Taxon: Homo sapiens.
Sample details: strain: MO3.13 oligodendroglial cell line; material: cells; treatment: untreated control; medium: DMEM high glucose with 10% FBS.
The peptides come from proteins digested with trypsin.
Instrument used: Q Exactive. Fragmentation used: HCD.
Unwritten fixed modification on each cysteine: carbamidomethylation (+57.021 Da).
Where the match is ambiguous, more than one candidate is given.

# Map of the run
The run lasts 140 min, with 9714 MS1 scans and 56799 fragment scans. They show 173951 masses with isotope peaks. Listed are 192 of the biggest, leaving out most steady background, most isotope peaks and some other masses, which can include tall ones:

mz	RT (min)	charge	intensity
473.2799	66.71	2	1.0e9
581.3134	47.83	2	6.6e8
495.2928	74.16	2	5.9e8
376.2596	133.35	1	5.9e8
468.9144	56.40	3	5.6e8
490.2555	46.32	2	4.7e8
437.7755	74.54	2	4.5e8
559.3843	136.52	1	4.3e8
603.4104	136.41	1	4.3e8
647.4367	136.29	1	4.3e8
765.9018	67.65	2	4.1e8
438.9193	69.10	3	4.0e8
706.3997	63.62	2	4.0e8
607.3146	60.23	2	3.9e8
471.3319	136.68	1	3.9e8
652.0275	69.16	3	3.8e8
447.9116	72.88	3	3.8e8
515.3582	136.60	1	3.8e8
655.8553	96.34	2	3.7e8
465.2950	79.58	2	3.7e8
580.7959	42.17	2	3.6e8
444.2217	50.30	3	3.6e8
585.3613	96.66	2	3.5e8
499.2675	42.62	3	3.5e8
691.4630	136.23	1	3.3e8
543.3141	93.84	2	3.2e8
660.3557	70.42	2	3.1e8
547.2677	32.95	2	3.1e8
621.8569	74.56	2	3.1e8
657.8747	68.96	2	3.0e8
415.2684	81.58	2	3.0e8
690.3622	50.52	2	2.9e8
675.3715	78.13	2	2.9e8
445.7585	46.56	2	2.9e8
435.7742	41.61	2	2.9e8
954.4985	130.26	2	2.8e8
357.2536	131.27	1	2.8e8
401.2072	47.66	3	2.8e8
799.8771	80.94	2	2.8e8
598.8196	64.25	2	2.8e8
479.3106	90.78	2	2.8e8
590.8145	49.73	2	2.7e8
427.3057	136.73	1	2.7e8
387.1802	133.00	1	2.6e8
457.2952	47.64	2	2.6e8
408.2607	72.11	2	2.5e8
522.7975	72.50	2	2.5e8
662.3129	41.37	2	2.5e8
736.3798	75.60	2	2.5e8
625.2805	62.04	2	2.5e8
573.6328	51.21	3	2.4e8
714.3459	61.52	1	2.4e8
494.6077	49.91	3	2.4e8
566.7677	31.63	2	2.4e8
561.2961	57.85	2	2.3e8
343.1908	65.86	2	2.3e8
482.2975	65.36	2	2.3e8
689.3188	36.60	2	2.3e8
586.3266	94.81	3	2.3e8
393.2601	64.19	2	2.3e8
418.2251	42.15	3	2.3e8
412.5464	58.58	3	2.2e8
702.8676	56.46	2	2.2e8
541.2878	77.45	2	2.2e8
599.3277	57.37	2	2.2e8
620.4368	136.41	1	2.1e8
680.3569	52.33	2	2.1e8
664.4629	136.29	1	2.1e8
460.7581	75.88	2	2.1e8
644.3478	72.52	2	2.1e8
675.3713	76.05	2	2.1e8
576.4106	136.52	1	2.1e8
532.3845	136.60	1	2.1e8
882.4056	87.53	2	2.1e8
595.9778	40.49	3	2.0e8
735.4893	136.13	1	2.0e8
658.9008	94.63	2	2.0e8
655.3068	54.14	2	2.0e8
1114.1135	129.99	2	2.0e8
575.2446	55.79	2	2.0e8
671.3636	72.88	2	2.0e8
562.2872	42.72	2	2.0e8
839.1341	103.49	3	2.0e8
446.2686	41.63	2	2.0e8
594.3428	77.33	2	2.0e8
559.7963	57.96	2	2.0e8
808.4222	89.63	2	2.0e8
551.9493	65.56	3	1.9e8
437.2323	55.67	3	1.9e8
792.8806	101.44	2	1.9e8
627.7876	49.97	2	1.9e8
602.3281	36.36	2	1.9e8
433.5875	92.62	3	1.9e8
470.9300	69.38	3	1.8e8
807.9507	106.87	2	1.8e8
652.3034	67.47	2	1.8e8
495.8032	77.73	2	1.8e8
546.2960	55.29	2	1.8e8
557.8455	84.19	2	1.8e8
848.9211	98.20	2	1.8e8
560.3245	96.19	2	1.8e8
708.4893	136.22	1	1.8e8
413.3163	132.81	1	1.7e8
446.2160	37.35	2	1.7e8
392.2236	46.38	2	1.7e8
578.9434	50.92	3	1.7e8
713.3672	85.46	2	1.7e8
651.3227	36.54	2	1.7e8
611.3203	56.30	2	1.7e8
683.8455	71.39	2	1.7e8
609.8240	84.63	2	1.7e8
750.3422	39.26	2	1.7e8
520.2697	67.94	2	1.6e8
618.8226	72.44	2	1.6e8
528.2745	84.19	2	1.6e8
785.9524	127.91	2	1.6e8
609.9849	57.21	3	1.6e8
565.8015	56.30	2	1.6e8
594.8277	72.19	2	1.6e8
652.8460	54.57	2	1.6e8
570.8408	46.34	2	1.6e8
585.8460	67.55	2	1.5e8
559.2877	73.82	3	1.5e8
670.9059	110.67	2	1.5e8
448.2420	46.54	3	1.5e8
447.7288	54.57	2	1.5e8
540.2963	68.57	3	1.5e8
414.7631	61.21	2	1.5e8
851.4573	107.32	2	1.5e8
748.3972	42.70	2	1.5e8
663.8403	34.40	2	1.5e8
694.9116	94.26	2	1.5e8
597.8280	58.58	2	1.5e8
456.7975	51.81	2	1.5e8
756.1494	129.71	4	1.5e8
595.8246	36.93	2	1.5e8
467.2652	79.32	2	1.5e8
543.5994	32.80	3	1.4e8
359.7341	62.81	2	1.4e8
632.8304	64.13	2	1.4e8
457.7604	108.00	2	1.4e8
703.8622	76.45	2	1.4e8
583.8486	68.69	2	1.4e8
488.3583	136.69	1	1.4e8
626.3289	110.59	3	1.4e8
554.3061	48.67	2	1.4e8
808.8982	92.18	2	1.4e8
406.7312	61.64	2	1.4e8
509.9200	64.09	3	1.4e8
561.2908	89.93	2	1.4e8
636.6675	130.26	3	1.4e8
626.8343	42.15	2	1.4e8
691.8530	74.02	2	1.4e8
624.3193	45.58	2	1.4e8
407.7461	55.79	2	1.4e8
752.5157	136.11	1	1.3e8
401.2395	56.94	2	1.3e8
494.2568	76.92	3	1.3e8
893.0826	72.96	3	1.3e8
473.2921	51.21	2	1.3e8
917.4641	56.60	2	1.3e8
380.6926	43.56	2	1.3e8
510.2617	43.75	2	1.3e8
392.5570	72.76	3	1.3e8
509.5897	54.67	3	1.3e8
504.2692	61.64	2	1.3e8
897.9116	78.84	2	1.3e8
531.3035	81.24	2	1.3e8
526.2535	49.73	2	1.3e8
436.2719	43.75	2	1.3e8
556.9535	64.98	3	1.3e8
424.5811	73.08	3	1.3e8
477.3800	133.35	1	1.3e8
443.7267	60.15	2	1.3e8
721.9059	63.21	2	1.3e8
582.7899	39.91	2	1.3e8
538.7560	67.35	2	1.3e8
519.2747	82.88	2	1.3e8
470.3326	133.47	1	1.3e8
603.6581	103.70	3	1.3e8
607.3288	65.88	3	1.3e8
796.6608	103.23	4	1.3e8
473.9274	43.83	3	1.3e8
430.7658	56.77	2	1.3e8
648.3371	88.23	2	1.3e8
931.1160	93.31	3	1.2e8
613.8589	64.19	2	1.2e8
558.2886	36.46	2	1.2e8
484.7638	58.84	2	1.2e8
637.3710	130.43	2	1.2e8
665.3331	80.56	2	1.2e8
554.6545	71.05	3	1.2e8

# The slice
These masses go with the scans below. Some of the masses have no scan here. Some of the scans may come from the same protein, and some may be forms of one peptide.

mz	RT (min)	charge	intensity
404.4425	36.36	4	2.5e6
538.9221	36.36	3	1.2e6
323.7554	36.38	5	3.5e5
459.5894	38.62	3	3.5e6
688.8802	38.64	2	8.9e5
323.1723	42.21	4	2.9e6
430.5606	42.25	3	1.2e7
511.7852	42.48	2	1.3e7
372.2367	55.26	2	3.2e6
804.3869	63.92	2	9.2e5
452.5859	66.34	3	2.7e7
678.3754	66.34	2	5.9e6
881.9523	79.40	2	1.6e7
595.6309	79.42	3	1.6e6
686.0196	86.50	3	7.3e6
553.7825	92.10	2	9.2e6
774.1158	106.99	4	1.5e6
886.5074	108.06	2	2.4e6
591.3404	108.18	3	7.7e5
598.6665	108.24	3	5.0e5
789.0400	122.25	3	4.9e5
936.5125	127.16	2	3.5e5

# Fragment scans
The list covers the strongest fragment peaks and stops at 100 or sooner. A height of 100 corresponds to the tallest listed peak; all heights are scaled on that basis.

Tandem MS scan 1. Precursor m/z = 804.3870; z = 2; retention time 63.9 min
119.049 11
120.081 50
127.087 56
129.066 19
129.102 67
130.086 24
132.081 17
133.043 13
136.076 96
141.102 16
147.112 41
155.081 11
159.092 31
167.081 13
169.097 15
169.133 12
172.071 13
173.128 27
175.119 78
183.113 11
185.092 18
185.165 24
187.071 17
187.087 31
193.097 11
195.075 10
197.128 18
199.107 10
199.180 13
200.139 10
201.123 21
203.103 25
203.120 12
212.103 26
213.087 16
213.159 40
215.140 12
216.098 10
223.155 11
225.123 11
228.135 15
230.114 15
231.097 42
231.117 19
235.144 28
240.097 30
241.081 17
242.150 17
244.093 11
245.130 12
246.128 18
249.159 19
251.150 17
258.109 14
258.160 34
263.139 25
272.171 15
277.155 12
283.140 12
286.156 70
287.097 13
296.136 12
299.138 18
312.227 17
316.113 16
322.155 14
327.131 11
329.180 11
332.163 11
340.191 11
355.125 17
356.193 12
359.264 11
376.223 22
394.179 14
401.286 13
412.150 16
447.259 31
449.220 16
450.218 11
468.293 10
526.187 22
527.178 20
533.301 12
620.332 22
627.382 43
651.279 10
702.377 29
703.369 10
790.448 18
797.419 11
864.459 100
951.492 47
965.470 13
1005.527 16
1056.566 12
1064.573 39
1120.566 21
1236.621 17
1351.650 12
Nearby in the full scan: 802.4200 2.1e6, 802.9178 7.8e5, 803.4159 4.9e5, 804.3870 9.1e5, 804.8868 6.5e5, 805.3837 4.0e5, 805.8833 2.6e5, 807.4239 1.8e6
Assignments: 175.119 y1 +R | 533.301 y5 | 620.332 y6 +S | 864.459 y8 +PF | 951.492 y9 +S | 1064.573 y10 +L | 1236.621 y12 +GD | 258.109 b2 +QE | 240.097 b2-H2O | 241.081 b2-NH3 | 355.125 b3-NH3 | 412.150 b4-NH3 | 526.187 b5-H2O | 527.178 b5-NH3 | 230.114 a2 | 287.097 NGD internal | 332.163 SPF internal | 120.081 imm F
Best match: QENGDLSPFSGTSLR - 99%
Source protein: a variant or close relative of 1-phosphatidylinositol 4,5-bisphosphate phosphodiesterase gamma-1 (PLCG1, P19174)
Looks chimeric with: TEMQDNTYPEILR/2 at m/z 805.38, with 231.097 b2 | 401.286 y3 | 627.382 y5 | 790.448 y6 | 1120.566 y9

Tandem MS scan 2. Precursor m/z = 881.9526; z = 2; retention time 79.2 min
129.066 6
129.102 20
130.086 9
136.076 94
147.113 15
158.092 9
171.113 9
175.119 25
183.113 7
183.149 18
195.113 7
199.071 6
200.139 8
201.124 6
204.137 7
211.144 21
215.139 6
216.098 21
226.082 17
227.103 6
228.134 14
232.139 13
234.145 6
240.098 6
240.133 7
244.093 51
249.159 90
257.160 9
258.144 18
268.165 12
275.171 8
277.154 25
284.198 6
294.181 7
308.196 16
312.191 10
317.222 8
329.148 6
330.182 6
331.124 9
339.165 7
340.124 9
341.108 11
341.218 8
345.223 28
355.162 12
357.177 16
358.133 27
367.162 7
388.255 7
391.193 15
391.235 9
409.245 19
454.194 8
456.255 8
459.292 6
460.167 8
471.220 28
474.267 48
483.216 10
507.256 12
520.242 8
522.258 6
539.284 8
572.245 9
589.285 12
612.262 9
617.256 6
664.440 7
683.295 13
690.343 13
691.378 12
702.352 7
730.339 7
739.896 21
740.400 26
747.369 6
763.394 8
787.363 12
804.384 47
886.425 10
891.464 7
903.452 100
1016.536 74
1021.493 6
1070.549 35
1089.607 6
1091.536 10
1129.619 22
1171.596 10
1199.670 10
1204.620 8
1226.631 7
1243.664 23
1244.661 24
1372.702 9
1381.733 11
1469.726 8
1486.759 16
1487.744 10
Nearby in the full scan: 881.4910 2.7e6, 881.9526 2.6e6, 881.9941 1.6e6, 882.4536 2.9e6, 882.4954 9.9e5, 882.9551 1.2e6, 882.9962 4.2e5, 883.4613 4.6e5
Assignments: 175.119 y1 +R | 232.139 y2 +G | 345.223 y3 +L | 474.267 y4 +E | 589.285 y5 +D | 690.343 y6 +T | 804.384 y7 +N | 903.452 y8 +V | 1016.536 y9 +I | 1129.619 y10 +L | 1243.664 y11 +N | 1372.702 y12 +E | 1486.759 y13 +N | 277.154 b2 +YI | 391.193 b3 +N | 520.242 b4 +E | 747.369 b6 +NL | 158.092 y1-NH3 | 456.255 y4-H2O | 787.363 y7-NH3 | 886.425 y8-NH3 | 1226.631 y11-NH3 | 1469.726 y13-NH3 | 617.256 b5-NH3 | 730.339 b6-NH3 | 249.159 a2 | 200.139 IN-CO internal | 216.098 NT internal | 226.082 NE-H2O internal | 228.134 IN internal | 244.093 NE internal | 331.124 NTD internal | 339.165 INE-H2O internal | 340.124 NEN-H2O internal | 341.218 NLI internal | 357.177 INE internal | 358.133 NEN internal | 460.167 NTDE internal | 471.220 INEN internal | 136.076 imm Y | 1244.661 y11 13C
Best match: YINENLIVNTDELGR - 99%
Source protein: T-complex protein 1 subunit alpha (TCP1, P17987)
Looks chimeric with: LGLPPLTPEQQEALQK/2 at m/z 881.49, with 147.113 y1 | 171.113 b2 | 275.171 y2 | 284.198 b3 | 388.255 y3 | 459.292 y4 | 1070.549 y9 | 1171.596 y10 | 1381.733 y12

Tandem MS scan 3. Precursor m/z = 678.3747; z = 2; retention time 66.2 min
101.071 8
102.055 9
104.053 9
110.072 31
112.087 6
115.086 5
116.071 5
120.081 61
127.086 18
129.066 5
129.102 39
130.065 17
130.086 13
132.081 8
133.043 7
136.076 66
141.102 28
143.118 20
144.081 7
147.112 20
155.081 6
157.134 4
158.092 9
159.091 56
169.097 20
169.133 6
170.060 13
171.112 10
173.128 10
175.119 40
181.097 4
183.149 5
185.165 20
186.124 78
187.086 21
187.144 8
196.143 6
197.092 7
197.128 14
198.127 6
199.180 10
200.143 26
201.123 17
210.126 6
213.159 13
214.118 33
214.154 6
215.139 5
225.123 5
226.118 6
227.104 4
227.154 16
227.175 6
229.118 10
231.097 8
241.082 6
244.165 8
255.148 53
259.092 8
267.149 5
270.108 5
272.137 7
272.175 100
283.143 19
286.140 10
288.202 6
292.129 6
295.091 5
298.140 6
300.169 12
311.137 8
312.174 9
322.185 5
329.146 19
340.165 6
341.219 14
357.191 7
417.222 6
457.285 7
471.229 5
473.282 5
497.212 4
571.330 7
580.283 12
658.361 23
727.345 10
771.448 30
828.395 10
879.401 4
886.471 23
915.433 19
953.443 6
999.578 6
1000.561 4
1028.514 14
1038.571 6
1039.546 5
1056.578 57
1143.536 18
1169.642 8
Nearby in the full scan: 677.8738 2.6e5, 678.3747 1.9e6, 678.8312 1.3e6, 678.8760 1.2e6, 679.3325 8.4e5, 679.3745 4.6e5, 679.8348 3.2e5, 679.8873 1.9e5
Assignments: 175.119 y1 +R | 272.175 y2 +P | 457.285 y4 +GK | 571.330 y5 +N | 658.361 y6 +S | 771.448 y7 +L | 886.471 y8 +D | 1056.578 y10 +GL | 300.169 b2 +WI | 357.191 b3 +G | 158.092 y1-NH3 | 255.148 y2-NH3 | 1038.571 y10-H2O | 1039.546 y10-NH3 | 286.140 GLD internal | 112.087 imm R-NH3 | 159.091 imm W
Best match: WIGLDLSNGKPR - 99%
Source protein: T-complex protein 1 subunit alpha (TCP1, P17987)
Looks chimeric with: NVDLSTFYQNR/2 at m/z 678.83, with 214.118 b2 | 329.146 b3 | 417.222 y3 | 580.283 y4 | 828.395 y6 | 915.433 y7 | 1028.514 y8 | 1143.536 y9

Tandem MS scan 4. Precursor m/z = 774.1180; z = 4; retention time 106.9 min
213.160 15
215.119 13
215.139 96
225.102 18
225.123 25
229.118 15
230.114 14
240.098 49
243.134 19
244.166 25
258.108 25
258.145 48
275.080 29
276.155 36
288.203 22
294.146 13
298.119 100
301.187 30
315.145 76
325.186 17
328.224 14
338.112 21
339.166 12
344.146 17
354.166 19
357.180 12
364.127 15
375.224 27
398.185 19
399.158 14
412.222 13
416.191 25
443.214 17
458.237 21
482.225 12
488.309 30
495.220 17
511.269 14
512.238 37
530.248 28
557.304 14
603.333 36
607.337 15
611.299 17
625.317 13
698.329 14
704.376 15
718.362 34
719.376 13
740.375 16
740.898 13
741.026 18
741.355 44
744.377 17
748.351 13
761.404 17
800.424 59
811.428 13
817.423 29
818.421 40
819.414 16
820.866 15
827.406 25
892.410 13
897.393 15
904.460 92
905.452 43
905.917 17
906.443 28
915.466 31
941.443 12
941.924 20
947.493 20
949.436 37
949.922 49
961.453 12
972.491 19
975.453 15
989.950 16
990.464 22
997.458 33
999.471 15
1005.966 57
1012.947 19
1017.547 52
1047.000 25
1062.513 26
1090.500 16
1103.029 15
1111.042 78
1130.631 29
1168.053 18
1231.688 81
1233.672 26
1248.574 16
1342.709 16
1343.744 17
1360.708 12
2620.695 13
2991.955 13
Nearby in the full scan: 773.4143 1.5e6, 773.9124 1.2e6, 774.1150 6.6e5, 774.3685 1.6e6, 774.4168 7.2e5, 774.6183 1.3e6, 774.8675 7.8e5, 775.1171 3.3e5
Assignments: 276.155 y2 +EK | 915.466 y7 | 458.237 y7++ | 961.453 y16++ | 989.950 y17++ +G | 229.118 b2 +VQ[Deamidated] | 357.180 b3 +Q | 258.145 y2-H2O | 1103.029 y19-H2O++ | 339.166 b3-H2O
Best match: VQ[Deamidated]QEGQTVMLGNSEFDSLVDLISYYEK - 35% or VQQEGQ[Deamidated]TVMLGNSEFDSLVDLISYYEK - 10% or VQQ[Deamidated]EGQTVMLGNSEFDSLVDLISYYEK - 10% or another sequence or form - 45%
Source protein: 1-phosphatidylinositol 4,5-bisphosphate phosphodiesterase gamma-1 (PLCG1, P19174), if the peptide is right

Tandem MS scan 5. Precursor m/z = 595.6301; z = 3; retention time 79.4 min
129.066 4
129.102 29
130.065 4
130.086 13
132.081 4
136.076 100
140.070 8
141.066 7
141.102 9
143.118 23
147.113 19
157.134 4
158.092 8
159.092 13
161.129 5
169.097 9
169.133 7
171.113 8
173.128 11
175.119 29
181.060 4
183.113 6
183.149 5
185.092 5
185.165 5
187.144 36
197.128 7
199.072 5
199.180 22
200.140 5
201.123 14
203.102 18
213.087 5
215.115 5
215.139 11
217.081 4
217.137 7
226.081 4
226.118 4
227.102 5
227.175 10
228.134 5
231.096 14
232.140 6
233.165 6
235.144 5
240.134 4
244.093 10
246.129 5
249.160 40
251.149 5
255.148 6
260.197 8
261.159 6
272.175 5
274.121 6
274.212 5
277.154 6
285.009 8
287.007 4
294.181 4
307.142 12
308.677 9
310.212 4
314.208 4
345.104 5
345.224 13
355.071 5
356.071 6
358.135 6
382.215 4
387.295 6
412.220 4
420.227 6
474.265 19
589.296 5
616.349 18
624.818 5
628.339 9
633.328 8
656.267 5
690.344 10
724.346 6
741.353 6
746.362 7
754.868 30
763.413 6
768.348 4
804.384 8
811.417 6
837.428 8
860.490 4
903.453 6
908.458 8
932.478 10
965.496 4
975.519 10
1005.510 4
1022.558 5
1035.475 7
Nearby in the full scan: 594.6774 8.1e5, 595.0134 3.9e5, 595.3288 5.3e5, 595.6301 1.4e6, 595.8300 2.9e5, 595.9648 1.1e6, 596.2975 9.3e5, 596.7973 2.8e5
Against scan 2, the neutral mass is about 21.98 Da heavier. Recurring here: that scan's y1, y2, y3, y4, y5, y6, y7 and y8.
Assignments: 175.119 y1 +R | 232.140 y2 +G | 345.224 y3 +L | 474.265 y4 +E | 589.296 y5 +D | 690.344 y6 +T | 804.384 y7 +N | 903.453 y8 +V | 754.868 y13++ | 811.417 y14++ +I | 277.154 b2 +YI | 656.267 b5 +NE[Cation:Na]N | 158.092 y1-NH3 | 215.115 y2-NH3 | 746.362 y13-NH3++ | 249.160 a2 | 136.076 imm Y
Best match: YINENLIVNTDELGR and a sodium ion in place of a proton (+21.982 Da), position not fixed by the fragments - 90%
Source protein: T-complex protein 1 subunit alpha (TCP1, P17987)

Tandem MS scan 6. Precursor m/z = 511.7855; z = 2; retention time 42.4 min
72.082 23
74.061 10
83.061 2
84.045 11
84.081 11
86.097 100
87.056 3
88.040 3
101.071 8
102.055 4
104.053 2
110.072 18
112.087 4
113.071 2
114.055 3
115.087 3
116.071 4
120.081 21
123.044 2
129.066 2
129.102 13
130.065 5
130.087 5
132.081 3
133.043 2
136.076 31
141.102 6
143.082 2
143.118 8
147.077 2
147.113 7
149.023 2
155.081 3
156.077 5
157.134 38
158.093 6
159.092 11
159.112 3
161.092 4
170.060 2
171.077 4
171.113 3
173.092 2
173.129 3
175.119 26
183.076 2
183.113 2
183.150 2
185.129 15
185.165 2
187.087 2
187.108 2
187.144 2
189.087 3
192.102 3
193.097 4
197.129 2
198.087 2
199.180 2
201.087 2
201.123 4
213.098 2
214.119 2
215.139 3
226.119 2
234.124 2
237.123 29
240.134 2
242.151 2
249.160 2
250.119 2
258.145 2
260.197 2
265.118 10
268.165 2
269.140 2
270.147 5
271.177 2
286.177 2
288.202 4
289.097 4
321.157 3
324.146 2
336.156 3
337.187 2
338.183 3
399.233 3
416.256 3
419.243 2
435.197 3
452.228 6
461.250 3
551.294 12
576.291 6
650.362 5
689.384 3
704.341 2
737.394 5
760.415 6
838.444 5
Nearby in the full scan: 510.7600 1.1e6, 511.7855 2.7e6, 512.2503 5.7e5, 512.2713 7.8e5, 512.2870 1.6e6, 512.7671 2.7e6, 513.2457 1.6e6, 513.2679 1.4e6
Assignments: 175.119 y1 +R | 338.183 y2 +Y | 452.228 y3 +N | 551.294 y4 +V | 650.362 y5 +V | 737.394 y6 +S | 838.444 y7 +T | 185.129 b2 +AL | 286.177 b3 +T | 158.093 y1-NH3 | 321.157 y2-NH3 | 435.197 y3-NH3 | 268.165 b3-H2O | 157.134 a2 | 159.112 SV-CO internal | 161.092 TS-CO internal | 171.077 TS-H2O internal | 187.108 SV internal | 187.144 LT-CO internal | 189.087 TS internal | 197.129 LT-H2O internal | 214.119 VN internal | 215.139 LT internal | 72.082 imm V | 74.061 imm T | 86.097 imm L/I | 87.056 imm N | 112.087 imm R-NH3 | 136.076 imm Y
Best match: ALTSVVNYR - 99%
Source protein: Cullin-2 (CUL2, Q13617)

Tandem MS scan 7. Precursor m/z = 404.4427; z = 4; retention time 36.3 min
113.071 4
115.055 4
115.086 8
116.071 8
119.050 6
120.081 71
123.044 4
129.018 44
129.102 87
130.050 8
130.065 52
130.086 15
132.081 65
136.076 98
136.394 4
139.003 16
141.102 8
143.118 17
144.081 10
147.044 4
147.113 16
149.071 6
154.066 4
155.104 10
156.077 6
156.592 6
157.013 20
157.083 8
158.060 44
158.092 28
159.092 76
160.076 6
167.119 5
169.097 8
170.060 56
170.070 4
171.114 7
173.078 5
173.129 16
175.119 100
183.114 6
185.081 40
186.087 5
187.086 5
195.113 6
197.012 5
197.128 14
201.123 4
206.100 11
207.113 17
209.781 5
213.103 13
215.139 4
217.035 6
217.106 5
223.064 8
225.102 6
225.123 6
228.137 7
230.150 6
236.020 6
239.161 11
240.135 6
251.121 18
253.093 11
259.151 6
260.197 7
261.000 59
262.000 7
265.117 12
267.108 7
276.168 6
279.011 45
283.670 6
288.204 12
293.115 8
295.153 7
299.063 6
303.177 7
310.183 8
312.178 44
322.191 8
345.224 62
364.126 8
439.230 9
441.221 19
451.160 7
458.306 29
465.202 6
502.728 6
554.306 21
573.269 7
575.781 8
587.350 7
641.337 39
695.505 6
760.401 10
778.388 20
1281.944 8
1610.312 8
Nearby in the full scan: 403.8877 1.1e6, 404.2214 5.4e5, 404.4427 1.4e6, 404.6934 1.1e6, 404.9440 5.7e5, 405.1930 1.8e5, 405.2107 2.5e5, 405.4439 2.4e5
Assignments: 175.119 y1 +R | 312.178 y2 +H | 156.592 y2++ | 441.221 y3 +E | 554.306 y4 +L | 641.337 y5 +S | 778.388 y6 +H | 575.781 y9++ +KED | 465.202 b3 +WMF | 158.092 y1-NH3 | 295.153 y2-NH3 | 502.728 y8-H2O++ | 120.081 imm F | 159.092 imm W
Best match: WMFKEDHSLEHR - 99%
Source protein: Gamma-aminobutyric acid receptor-associated protein-like 2 (GABARAPL2, P60520)

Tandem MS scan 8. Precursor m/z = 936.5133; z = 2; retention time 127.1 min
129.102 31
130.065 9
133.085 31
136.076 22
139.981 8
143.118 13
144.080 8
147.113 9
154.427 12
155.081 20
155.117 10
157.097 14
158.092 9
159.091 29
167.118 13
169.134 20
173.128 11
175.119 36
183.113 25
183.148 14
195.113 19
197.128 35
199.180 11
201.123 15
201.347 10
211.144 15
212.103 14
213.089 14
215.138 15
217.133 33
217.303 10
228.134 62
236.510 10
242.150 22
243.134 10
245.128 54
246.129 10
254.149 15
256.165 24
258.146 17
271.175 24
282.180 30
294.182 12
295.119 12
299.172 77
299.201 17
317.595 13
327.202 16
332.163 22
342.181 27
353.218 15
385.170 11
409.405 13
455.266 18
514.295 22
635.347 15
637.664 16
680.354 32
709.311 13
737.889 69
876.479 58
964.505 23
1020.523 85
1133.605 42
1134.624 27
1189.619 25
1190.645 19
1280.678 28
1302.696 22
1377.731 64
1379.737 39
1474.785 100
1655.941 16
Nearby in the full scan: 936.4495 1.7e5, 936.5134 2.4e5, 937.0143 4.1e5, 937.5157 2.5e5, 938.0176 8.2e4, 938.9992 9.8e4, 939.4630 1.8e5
Assignments: 175.119 y1 +R | 680.354 y6 | 876.479 y8 +PV | 1020.523 y10 +GS | 1133.605 y11 +L | 1280.678 y12 +F | 1377.731 y13 +P | 1474.785 y14 +P | 737.889 y14++ | 157.097 b2 +VG | 256.165 b3 +V | 327.202 b4 +A | 158.092 y1-NH3 | 129.102 a2 | 228.134 GVA internal | 242.150 VAA internal | 258.146 LGS internal | 294.182 PVP internal | 299.172 GVAA internal | 342.181 PPF internal | 455.266 PPFL internal
Best match: VGVAAPPFLGSPVPFGGFR - 99%
Source protein: Pygopus homolog 2 (PYGO2, Q9BRQ0)

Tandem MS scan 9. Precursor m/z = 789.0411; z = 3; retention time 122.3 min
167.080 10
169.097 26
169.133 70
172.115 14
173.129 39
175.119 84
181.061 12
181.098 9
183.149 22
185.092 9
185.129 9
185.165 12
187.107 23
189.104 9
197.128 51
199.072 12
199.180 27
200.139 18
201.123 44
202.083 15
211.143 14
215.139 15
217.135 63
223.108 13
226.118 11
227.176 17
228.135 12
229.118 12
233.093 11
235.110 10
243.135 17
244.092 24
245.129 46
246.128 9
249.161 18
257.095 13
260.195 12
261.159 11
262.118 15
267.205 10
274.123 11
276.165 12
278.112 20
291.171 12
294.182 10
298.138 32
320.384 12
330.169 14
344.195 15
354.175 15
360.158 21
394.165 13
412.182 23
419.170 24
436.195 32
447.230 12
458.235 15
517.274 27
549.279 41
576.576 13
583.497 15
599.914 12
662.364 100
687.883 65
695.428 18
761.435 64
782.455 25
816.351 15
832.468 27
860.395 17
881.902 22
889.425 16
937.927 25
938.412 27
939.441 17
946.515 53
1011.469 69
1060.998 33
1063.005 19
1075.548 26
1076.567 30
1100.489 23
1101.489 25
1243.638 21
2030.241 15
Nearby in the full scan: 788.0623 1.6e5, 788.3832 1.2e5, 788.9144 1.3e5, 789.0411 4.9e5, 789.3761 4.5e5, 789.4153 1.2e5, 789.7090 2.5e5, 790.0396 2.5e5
Assignments: 175.119 y1 +R | 276.165 y2 +T | 436.195 y3 +C | 549.279 y4 +L | 662.364 y5 +L | 761.435 y6 +V | 832.468 y7 +A | 946.515 y8 +N | 937.927 y16++ | 1011.469 y17++ +F | 1060.998 y18++ +V | 245.129 b2 +FP | 344.195 b3 +V | 1100.489 b9 | 419.170 y3-NH3 | 217.135 a2 | 1101.489 b9 13C
Best match: FPVFNMSYNPAENAVLLCTR and a sodium ion in place of a proton (+21.982 Da), position not fixed by the fragments - 90%
Source protein: Coatomer subunit alpha (COPA, P53621)

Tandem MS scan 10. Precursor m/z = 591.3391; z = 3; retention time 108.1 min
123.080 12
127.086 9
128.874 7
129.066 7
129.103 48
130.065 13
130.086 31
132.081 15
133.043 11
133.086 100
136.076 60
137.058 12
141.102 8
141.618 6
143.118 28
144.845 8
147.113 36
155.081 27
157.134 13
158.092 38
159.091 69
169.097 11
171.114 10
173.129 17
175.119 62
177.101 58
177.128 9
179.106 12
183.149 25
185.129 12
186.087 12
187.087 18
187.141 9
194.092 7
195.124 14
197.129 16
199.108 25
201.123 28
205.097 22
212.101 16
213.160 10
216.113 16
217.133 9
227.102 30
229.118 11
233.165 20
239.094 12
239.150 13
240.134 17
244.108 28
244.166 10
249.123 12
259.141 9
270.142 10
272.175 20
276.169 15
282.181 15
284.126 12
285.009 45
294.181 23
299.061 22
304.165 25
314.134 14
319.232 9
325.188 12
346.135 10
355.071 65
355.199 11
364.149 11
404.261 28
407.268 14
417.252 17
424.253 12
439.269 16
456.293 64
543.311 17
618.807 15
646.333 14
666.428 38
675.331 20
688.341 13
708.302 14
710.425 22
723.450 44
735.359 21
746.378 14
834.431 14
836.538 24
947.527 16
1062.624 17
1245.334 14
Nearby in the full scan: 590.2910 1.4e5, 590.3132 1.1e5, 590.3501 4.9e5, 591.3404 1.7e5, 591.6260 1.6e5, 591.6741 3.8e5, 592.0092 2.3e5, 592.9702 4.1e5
Assignments: 175.119 y1 +R | 456.293 y4 +PAL | 666.428 y6 +PL | 723.450 y7 +G | 836.538 y8 +L | 1062.624 y10 +PE | 186.087 b2 +NA | 439.269 y4-NH3 | 158.092 a2
Best match: NALGPGLSPELGPLPALR - 90%
Source protein: Leucine-rich repeat-containing protein 47 (LRRC47, Q8N1G4)

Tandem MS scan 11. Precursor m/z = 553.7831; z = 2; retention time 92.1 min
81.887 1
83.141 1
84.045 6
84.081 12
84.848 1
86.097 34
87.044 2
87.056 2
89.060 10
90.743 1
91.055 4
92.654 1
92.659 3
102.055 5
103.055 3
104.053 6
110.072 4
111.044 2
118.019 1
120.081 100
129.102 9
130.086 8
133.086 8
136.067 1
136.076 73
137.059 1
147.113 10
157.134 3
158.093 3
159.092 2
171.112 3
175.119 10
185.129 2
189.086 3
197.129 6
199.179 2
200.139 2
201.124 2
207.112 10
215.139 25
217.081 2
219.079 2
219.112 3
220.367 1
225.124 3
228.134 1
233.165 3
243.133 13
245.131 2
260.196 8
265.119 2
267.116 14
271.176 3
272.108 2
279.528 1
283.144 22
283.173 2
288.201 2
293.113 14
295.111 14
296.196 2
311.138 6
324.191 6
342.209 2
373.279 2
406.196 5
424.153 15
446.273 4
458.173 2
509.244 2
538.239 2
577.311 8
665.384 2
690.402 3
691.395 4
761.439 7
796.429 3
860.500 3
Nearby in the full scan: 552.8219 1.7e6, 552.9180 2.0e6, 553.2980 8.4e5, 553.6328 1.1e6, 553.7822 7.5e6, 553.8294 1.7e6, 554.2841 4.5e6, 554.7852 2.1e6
Assignments: 147.113 y1 +K | 260.196 y2 +L | 373.279 y3 +I | 665.384 y5 +YE | 796.429 y6 +M | 311.138 b2 +FY | 129.102 y1-H2O | 130.086 y1-NH3 | 324.191 y5-H2O++ | 283.144 a2 | 215.139 EI-CO internal | 225.124 EI-H2O internal | 243.133 EI internal | 265.119 YE-CO internal | 267.116 YM-CO internal | 293.113 YE internal | 295.111 YM internal | 406.196 YEI internal | 424.153 MYE internal | 458.173 YMY internal | 84.045 imm E-H2O | 84.081 imm K-NH3 | 86.097 imm L/I | 102.055 imm E | 104.053 imm M | 120.081 imm F | 136.076 imm Y
Best match: FYMYEILK - 50% or FYMYELLK - 50%
Source protein: Casein kinase II subunit alpha (CSNK2A1, P68400) (or a close relative)

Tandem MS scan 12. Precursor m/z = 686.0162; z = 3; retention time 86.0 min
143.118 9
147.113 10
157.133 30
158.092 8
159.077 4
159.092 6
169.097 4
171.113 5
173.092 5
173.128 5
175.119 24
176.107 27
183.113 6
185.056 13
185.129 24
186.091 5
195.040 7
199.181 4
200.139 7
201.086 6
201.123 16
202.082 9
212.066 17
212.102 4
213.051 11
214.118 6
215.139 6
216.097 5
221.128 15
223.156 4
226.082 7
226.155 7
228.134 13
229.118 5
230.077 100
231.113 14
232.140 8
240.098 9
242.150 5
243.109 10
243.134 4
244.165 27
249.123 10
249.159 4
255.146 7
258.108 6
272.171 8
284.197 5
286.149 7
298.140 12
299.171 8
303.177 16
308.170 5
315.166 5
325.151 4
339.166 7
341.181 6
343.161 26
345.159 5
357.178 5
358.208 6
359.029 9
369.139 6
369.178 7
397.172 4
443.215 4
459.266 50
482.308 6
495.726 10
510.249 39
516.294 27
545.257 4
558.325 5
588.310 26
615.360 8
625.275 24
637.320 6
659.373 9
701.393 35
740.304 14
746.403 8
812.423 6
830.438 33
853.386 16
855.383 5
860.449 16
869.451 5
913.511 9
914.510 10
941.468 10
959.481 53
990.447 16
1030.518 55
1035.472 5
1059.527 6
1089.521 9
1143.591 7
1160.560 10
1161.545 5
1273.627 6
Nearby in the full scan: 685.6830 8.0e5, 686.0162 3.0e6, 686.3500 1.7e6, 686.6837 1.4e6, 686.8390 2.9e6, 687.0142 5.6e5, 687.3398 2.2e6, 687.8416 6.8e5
Assignments: 175.119 y1 +R | 510.249 y4 +GFM | 625.275 y5 +N[Deamidated] | 740.304 y6 +D | 853.386 y7 +I | 990.447 y8 +H | 495.726 y8++ | 1089.521 y9 +V | 545.257 y9++ | 1160.560 y10 +A | 1273.627 y11 +I | 637.320 y11++ | 185.129 b2 +AL | 299.171 b3 +N | 941.468 b17++ | 158.092 y1-NH3 | 157.133 a2 | 284.197 VIA internal | 308.170 AVH internal | 339.166 EQV-H2O internal | 357.178 EQV internal
Best match: ALNQEQVIAVHIDN[Deamidated]GFMR - 99%
Source protein: GMP synthase [glutamine-hydrolyzing] (GMPS, P49915)

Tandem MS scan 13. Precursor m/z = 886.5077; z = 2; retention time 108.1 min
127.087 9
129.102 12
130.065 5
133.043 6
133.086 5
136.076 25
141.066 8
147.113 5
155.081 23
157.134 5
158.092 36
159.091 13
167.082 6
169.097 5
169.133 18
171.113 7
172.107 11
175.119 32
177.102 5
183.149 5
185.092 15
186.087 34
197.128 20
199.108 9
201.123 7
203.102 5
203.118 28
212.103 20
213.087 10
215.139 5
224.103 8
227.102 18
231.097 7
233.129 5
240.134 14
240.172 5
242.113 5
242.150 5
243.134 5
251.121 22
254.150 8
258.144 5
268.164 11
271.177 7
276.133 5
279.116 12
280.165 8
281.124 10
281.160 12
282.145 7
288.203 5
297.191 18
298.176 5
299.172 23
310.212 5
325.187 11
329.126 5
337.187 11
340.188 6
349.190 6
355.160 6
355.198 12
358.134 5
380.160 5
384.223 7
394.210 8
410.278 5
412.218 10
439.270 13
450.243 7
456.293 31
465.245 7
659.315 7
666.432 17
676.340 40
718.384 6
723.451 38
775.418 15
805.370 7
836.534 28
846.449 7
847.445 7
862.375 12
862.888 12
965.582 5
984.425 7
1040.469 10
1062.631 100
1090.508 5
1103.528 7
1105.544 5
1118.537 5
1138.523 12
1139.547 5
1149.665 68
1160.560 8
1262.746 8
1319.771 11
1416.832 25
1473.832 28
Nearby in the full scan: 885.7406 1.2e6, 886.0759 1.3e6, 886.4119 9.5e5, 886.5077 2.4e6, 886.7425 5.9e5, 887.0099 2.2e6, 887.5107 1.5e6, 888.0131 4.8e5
The same neutral mass as scan 10, at another charge and at about the same time. Recurring here: that scan's b2, y1, y4, y6, y7, y8 and y10.
Assignments: 175.119 y1 +R | 288.203 y2 +L | 456.293 y4 +PA | 666.432 y6 +PL | 723.451 y7 +G | 836.534 y8 +L | 965.582 y9 +E | 1062.631 y10 +P | 1149.665 y11 +S | 1262.746 y12 +L | 1319.771 y13 +G | 1416.832 y14 +P | 1473.832 y15 +G | 186.087 b2 +NA | 299.172 b3 +L | 439.270 y4-NH3 | 281.160 b3-H2O | 282.145 b3-NH3 | 158.092 a2 | 271.177 a3 | 127.087 GP-CO internal | 155.081 GP internal | 167.082 SP-H2O internal | 169.097 PA internal | 171.113 LG internal | 185.092 SP internal | 199.108 PE-CO internal | 201.123 LS internal | 212.103 GPG internal | 215.139 EL-CO internal | 227.102 PE internal | 240.134 GLS-H2O internal | 242.150 ALG internal | 243.134 EL internal | 258.144 GLS internal | 268.164 LGP internal | 280.165 LSP-H2O internal | 298.176 LSP internal | 325.187 LGPG internal | 340.188 PEL internal | 355.198 PGLS internal
Best match: NALGPGLSPELGPLPALR - 99%
Source protein: Leucine-rich repeat-containing protein 47 (LRRC47, Q8N1G4)

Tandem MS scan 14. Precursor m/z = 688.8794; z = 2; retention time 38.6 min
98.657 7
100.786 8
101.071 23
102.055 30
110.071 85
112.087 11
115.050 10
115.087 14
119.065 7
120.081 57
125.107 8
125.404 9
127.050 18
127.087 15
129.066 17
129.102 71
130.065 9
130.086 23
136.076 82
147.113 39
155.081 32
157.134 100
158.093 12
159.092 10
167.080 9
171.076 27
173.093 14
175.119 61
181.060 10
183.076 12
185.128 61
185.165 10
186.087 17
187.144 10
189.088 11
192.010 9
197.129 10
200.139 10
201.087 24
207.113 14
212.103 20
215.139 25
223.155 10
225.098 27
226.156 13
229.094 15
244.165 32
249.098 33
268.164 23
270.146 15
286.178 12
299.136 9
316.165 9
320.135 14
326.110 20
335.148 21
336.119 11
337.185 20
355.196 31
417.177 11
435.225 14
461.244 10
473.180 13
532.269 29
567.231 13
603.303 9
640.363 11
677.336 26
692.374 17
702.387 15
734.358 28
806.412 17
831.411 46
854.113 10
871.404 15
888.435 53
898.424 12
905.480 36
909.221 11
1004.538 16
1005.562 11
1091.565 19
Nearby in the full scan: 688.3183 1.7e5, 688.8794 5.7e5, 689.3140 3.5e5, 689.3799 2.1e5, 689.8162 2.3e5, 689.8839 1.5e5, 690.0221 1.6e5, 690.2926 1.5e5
Compared with scan 6, the neutral mass is about 354.19 Da heavier. Shared peaks include that scan's b2 and b3. Moved by the same mass: that scan's y2 to 692.374 (y5 here), y3 to 806.412 (y6 here), y4 to 905.480 (y7 here), y6 to 1091.565 (y9 here).
Assignments: 147.113 y1 +K | 244.165 y2 +P | 692.374 y5 +YRE | 806.412 y6 +N | 905.480 y7 +V | 1091.565 y9 +SV | 185.128 b2 +AL | 286.178 b3 +T | 1004.538 b9 | 129.102 y1-H2O | 130.086 y1-NH3 | 226.156 y2-H2O | 268.164 b3-H2O | 355.196 b4-H2O | 831.411 b8-NH3 | 157.134 a2 | 102.055 imm E | 112.087 imm R-NH3 | 136.076 imm Y
Best match: ALTSVVNYREPK - 99%
Source protein: Cullin-2 (CUL2, Q13617)

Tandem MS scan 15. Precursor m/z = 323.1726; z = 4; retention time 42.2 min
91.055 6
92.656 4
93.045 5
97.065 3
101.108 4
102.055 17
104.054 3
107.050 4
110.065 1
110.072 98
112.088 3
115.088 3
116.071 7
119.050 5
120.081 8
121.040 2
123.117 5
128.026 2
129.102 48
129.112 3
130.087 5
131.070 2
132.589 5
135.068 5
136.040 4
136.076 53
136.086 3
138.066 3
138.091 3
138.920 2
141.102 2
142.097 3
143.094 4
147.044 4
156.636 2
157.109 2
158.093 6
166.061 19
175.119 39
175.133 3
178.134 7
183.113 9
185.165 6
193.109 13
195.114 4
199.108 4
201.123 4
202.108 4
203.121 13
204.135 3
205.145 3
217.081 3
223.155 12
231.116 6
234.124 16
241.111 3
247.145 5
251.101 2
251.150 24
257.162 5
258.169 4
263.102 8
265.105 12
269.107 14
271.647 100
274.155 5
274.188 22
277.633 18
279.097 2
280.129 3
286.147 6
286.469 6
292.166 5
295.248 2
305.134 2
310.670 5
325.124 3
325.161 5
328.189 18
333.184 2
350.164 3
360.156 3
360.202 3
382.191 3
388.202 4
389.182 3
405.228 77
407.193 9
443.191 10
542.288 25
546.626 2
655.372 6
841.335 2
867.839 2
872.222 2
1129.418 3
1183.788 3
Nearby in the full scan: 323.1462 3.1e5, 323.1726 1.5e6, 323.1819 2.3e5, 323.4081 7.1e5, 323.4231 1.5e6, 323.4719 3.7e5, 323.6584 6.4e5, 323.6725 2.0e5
Assignments: 175.119 y1 +R | 274.188 y2 +V | 405.228 y3 +M | 203.121 y3++ | 542.288 y4 +H | 271.647 y4++ | 655.372 y5 +L | 328.189 y5++ | 292.166 b2 +KY | 407.193 b3 +D | 157.109 y1-H2O | 158.093 y1-NH3 | 257.162 y2-NH3 | 388.202 y3-NH3 | 274.155 b2-H2O | 389.182 b3-H2O | 101.108 a1 | 223.155 LH-CO internal | 231.116 MV internal | 241.111 HM-CO internal | 251.101 YD-CO internal | 251.150 LH internal | 269.107 HM internal | 279.097 YD internal | 382.191 LHM internal | 102.055 imm E | 104.054 imm M | 110.072 imm H | 112.088 imm R-NH3 | 136.076 imm Y
Best match: KYDEVLHMVR - 99%
Source protein: Coatomer subunit alpha (COPA, P53621)

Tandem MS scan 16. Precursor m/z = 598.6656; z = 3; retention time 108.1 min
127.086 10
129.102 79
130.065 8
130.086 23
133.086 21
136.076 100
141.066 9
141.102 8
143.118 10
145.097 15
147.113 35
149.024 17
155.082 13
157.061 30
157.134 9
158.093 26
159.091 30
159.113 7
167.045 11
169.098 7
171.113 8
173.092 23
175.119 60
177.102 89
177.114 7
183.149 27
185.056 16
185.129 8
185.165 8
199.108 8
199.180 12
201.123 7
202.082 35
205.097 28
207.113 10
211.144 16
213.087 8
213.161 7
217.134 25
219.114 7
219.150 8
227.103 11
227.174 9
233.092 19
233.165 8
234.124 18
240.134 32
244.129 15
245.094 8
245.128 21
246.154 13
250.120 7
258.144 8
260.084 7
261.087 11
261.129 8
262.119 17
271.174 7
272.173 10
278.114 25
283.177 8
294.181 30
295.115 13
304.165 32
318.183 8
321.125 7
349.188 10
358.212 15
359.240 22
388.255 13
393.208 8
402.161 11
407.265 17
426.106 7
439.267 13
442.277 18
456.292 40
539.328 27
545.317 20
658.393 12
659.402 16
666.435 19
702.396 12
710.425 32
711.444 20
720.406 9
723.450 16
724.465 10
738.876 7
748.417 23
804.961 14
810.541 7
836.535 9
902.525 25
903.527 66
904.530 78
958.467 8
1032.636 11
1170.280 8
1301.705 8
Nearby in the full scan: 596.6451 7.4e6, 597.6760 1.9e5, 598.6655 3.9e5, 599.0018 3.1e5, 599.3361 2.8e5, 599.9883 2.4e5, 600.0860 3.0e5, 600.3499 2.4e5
Assignments: 175.119 y1 +R | 359.240 y3 +AL | 456.292 y4 +P | 666.435 y6 +PL | 723.450 y7 +G | 836.535 y8 +L | 748.417 y15++ | 804.961 y16++ +L | 958.467 b10 | 439.267 y4-NH3 | 158.093 a2 | 271.174 a3
Best match: NALGPGLSPELGPLPALR and a sodium ion in place of a proton (+21.982 Da), position not fixed by the fragments - 40% or another sequence or form - 60%
Source protein: Leucine-rich repeat-containing protein 47 (LRRC47, Q8N1G4), if the peptide is right

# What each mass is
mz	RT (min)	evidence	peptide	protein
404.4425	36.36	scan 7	WMFKEDHSLEHR	GABARAPL2
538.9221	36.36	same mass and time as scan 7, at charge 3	WMFKEDHSLEHR	GABARAPL2
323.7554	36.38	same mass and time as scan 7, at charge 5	WMFKEDHSLEHR	GABARAPL2
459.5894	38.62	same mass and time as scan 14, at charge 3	ALTSVVNYREPK	CUL2
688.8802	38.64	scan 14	ALTSVVNYREPK	CUL2
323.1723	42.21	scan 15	KYDEVLHMVR	COPA
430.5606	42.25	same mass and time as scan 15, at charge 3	KYDEVLHMVR	COPA
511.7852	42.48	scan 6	ALTSVVNYR	CUL2
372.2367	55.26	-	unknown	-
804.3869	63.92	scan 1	QENGDLSPFSGTSLR	a variant or close relative of PLCG1
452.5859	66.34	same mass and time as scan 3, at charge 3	WIGLDLSNGKPR	TCP1
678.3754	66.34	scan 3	WIGLDLSNGKPR	TCP1
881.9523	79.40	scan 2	YINENLIVNTDELGR	TCP1
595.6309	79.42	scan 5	YINENLIVNTDELGR + a sodium ion in place of a proton (+21.982 Da) (site open)	TCP1
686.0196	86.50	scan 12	ALNQEQVIAVHIDN[Deamidated]GFMR	GMPS
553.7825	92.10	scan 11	FYMYEILK (I or L uncertain)	CSNK2A1 (or a close relative)
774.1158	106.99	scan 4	VQ[Deamidated]QEGQTVMLGNSEFDSLVDLISYYEK (only a guess)	PLCG1, if the peptide is right
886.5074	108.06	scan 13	NALGPGLSPELGPLPALR	LRRC47
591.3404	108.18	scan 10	NALGPGLSPELGPLPALR	LRRC47
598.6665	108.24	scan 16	NALGPGLSPELGPLPALR + a sodium ion in place of a proton (+21.982 Da) (site open) (only a guess)	LRRC47, if the peptide is right
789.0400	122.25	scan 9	FPVFNMSYNPAENAVLLCTR, carrying a sodium ion in place of a proton (+21.982 Da) at an undetermined site	COPA
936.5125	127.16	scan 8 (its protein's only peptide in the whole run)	VGVAAPPFLGSPVPFGGFR	PYGO2 (rests on one peptide)

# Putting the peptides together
- Scans 2, 3 and 5: 2 peptides of T-complex protein 1 subunit alpha (TCP1, P17987). These scans cover residues 131-145 and 485-496 of its 556 residues.
- Scans 6 and 14: 2 peptides of Cullin-2 (CUL2, Q13617). These scans cover residues 371-382 of its 745 residues.
- Scans 9 and 15: 2 peptides of Coatomer subunit alpha (COPA, P53621). These scans cover residues 363-382 and 607-616 of its 1224 residues.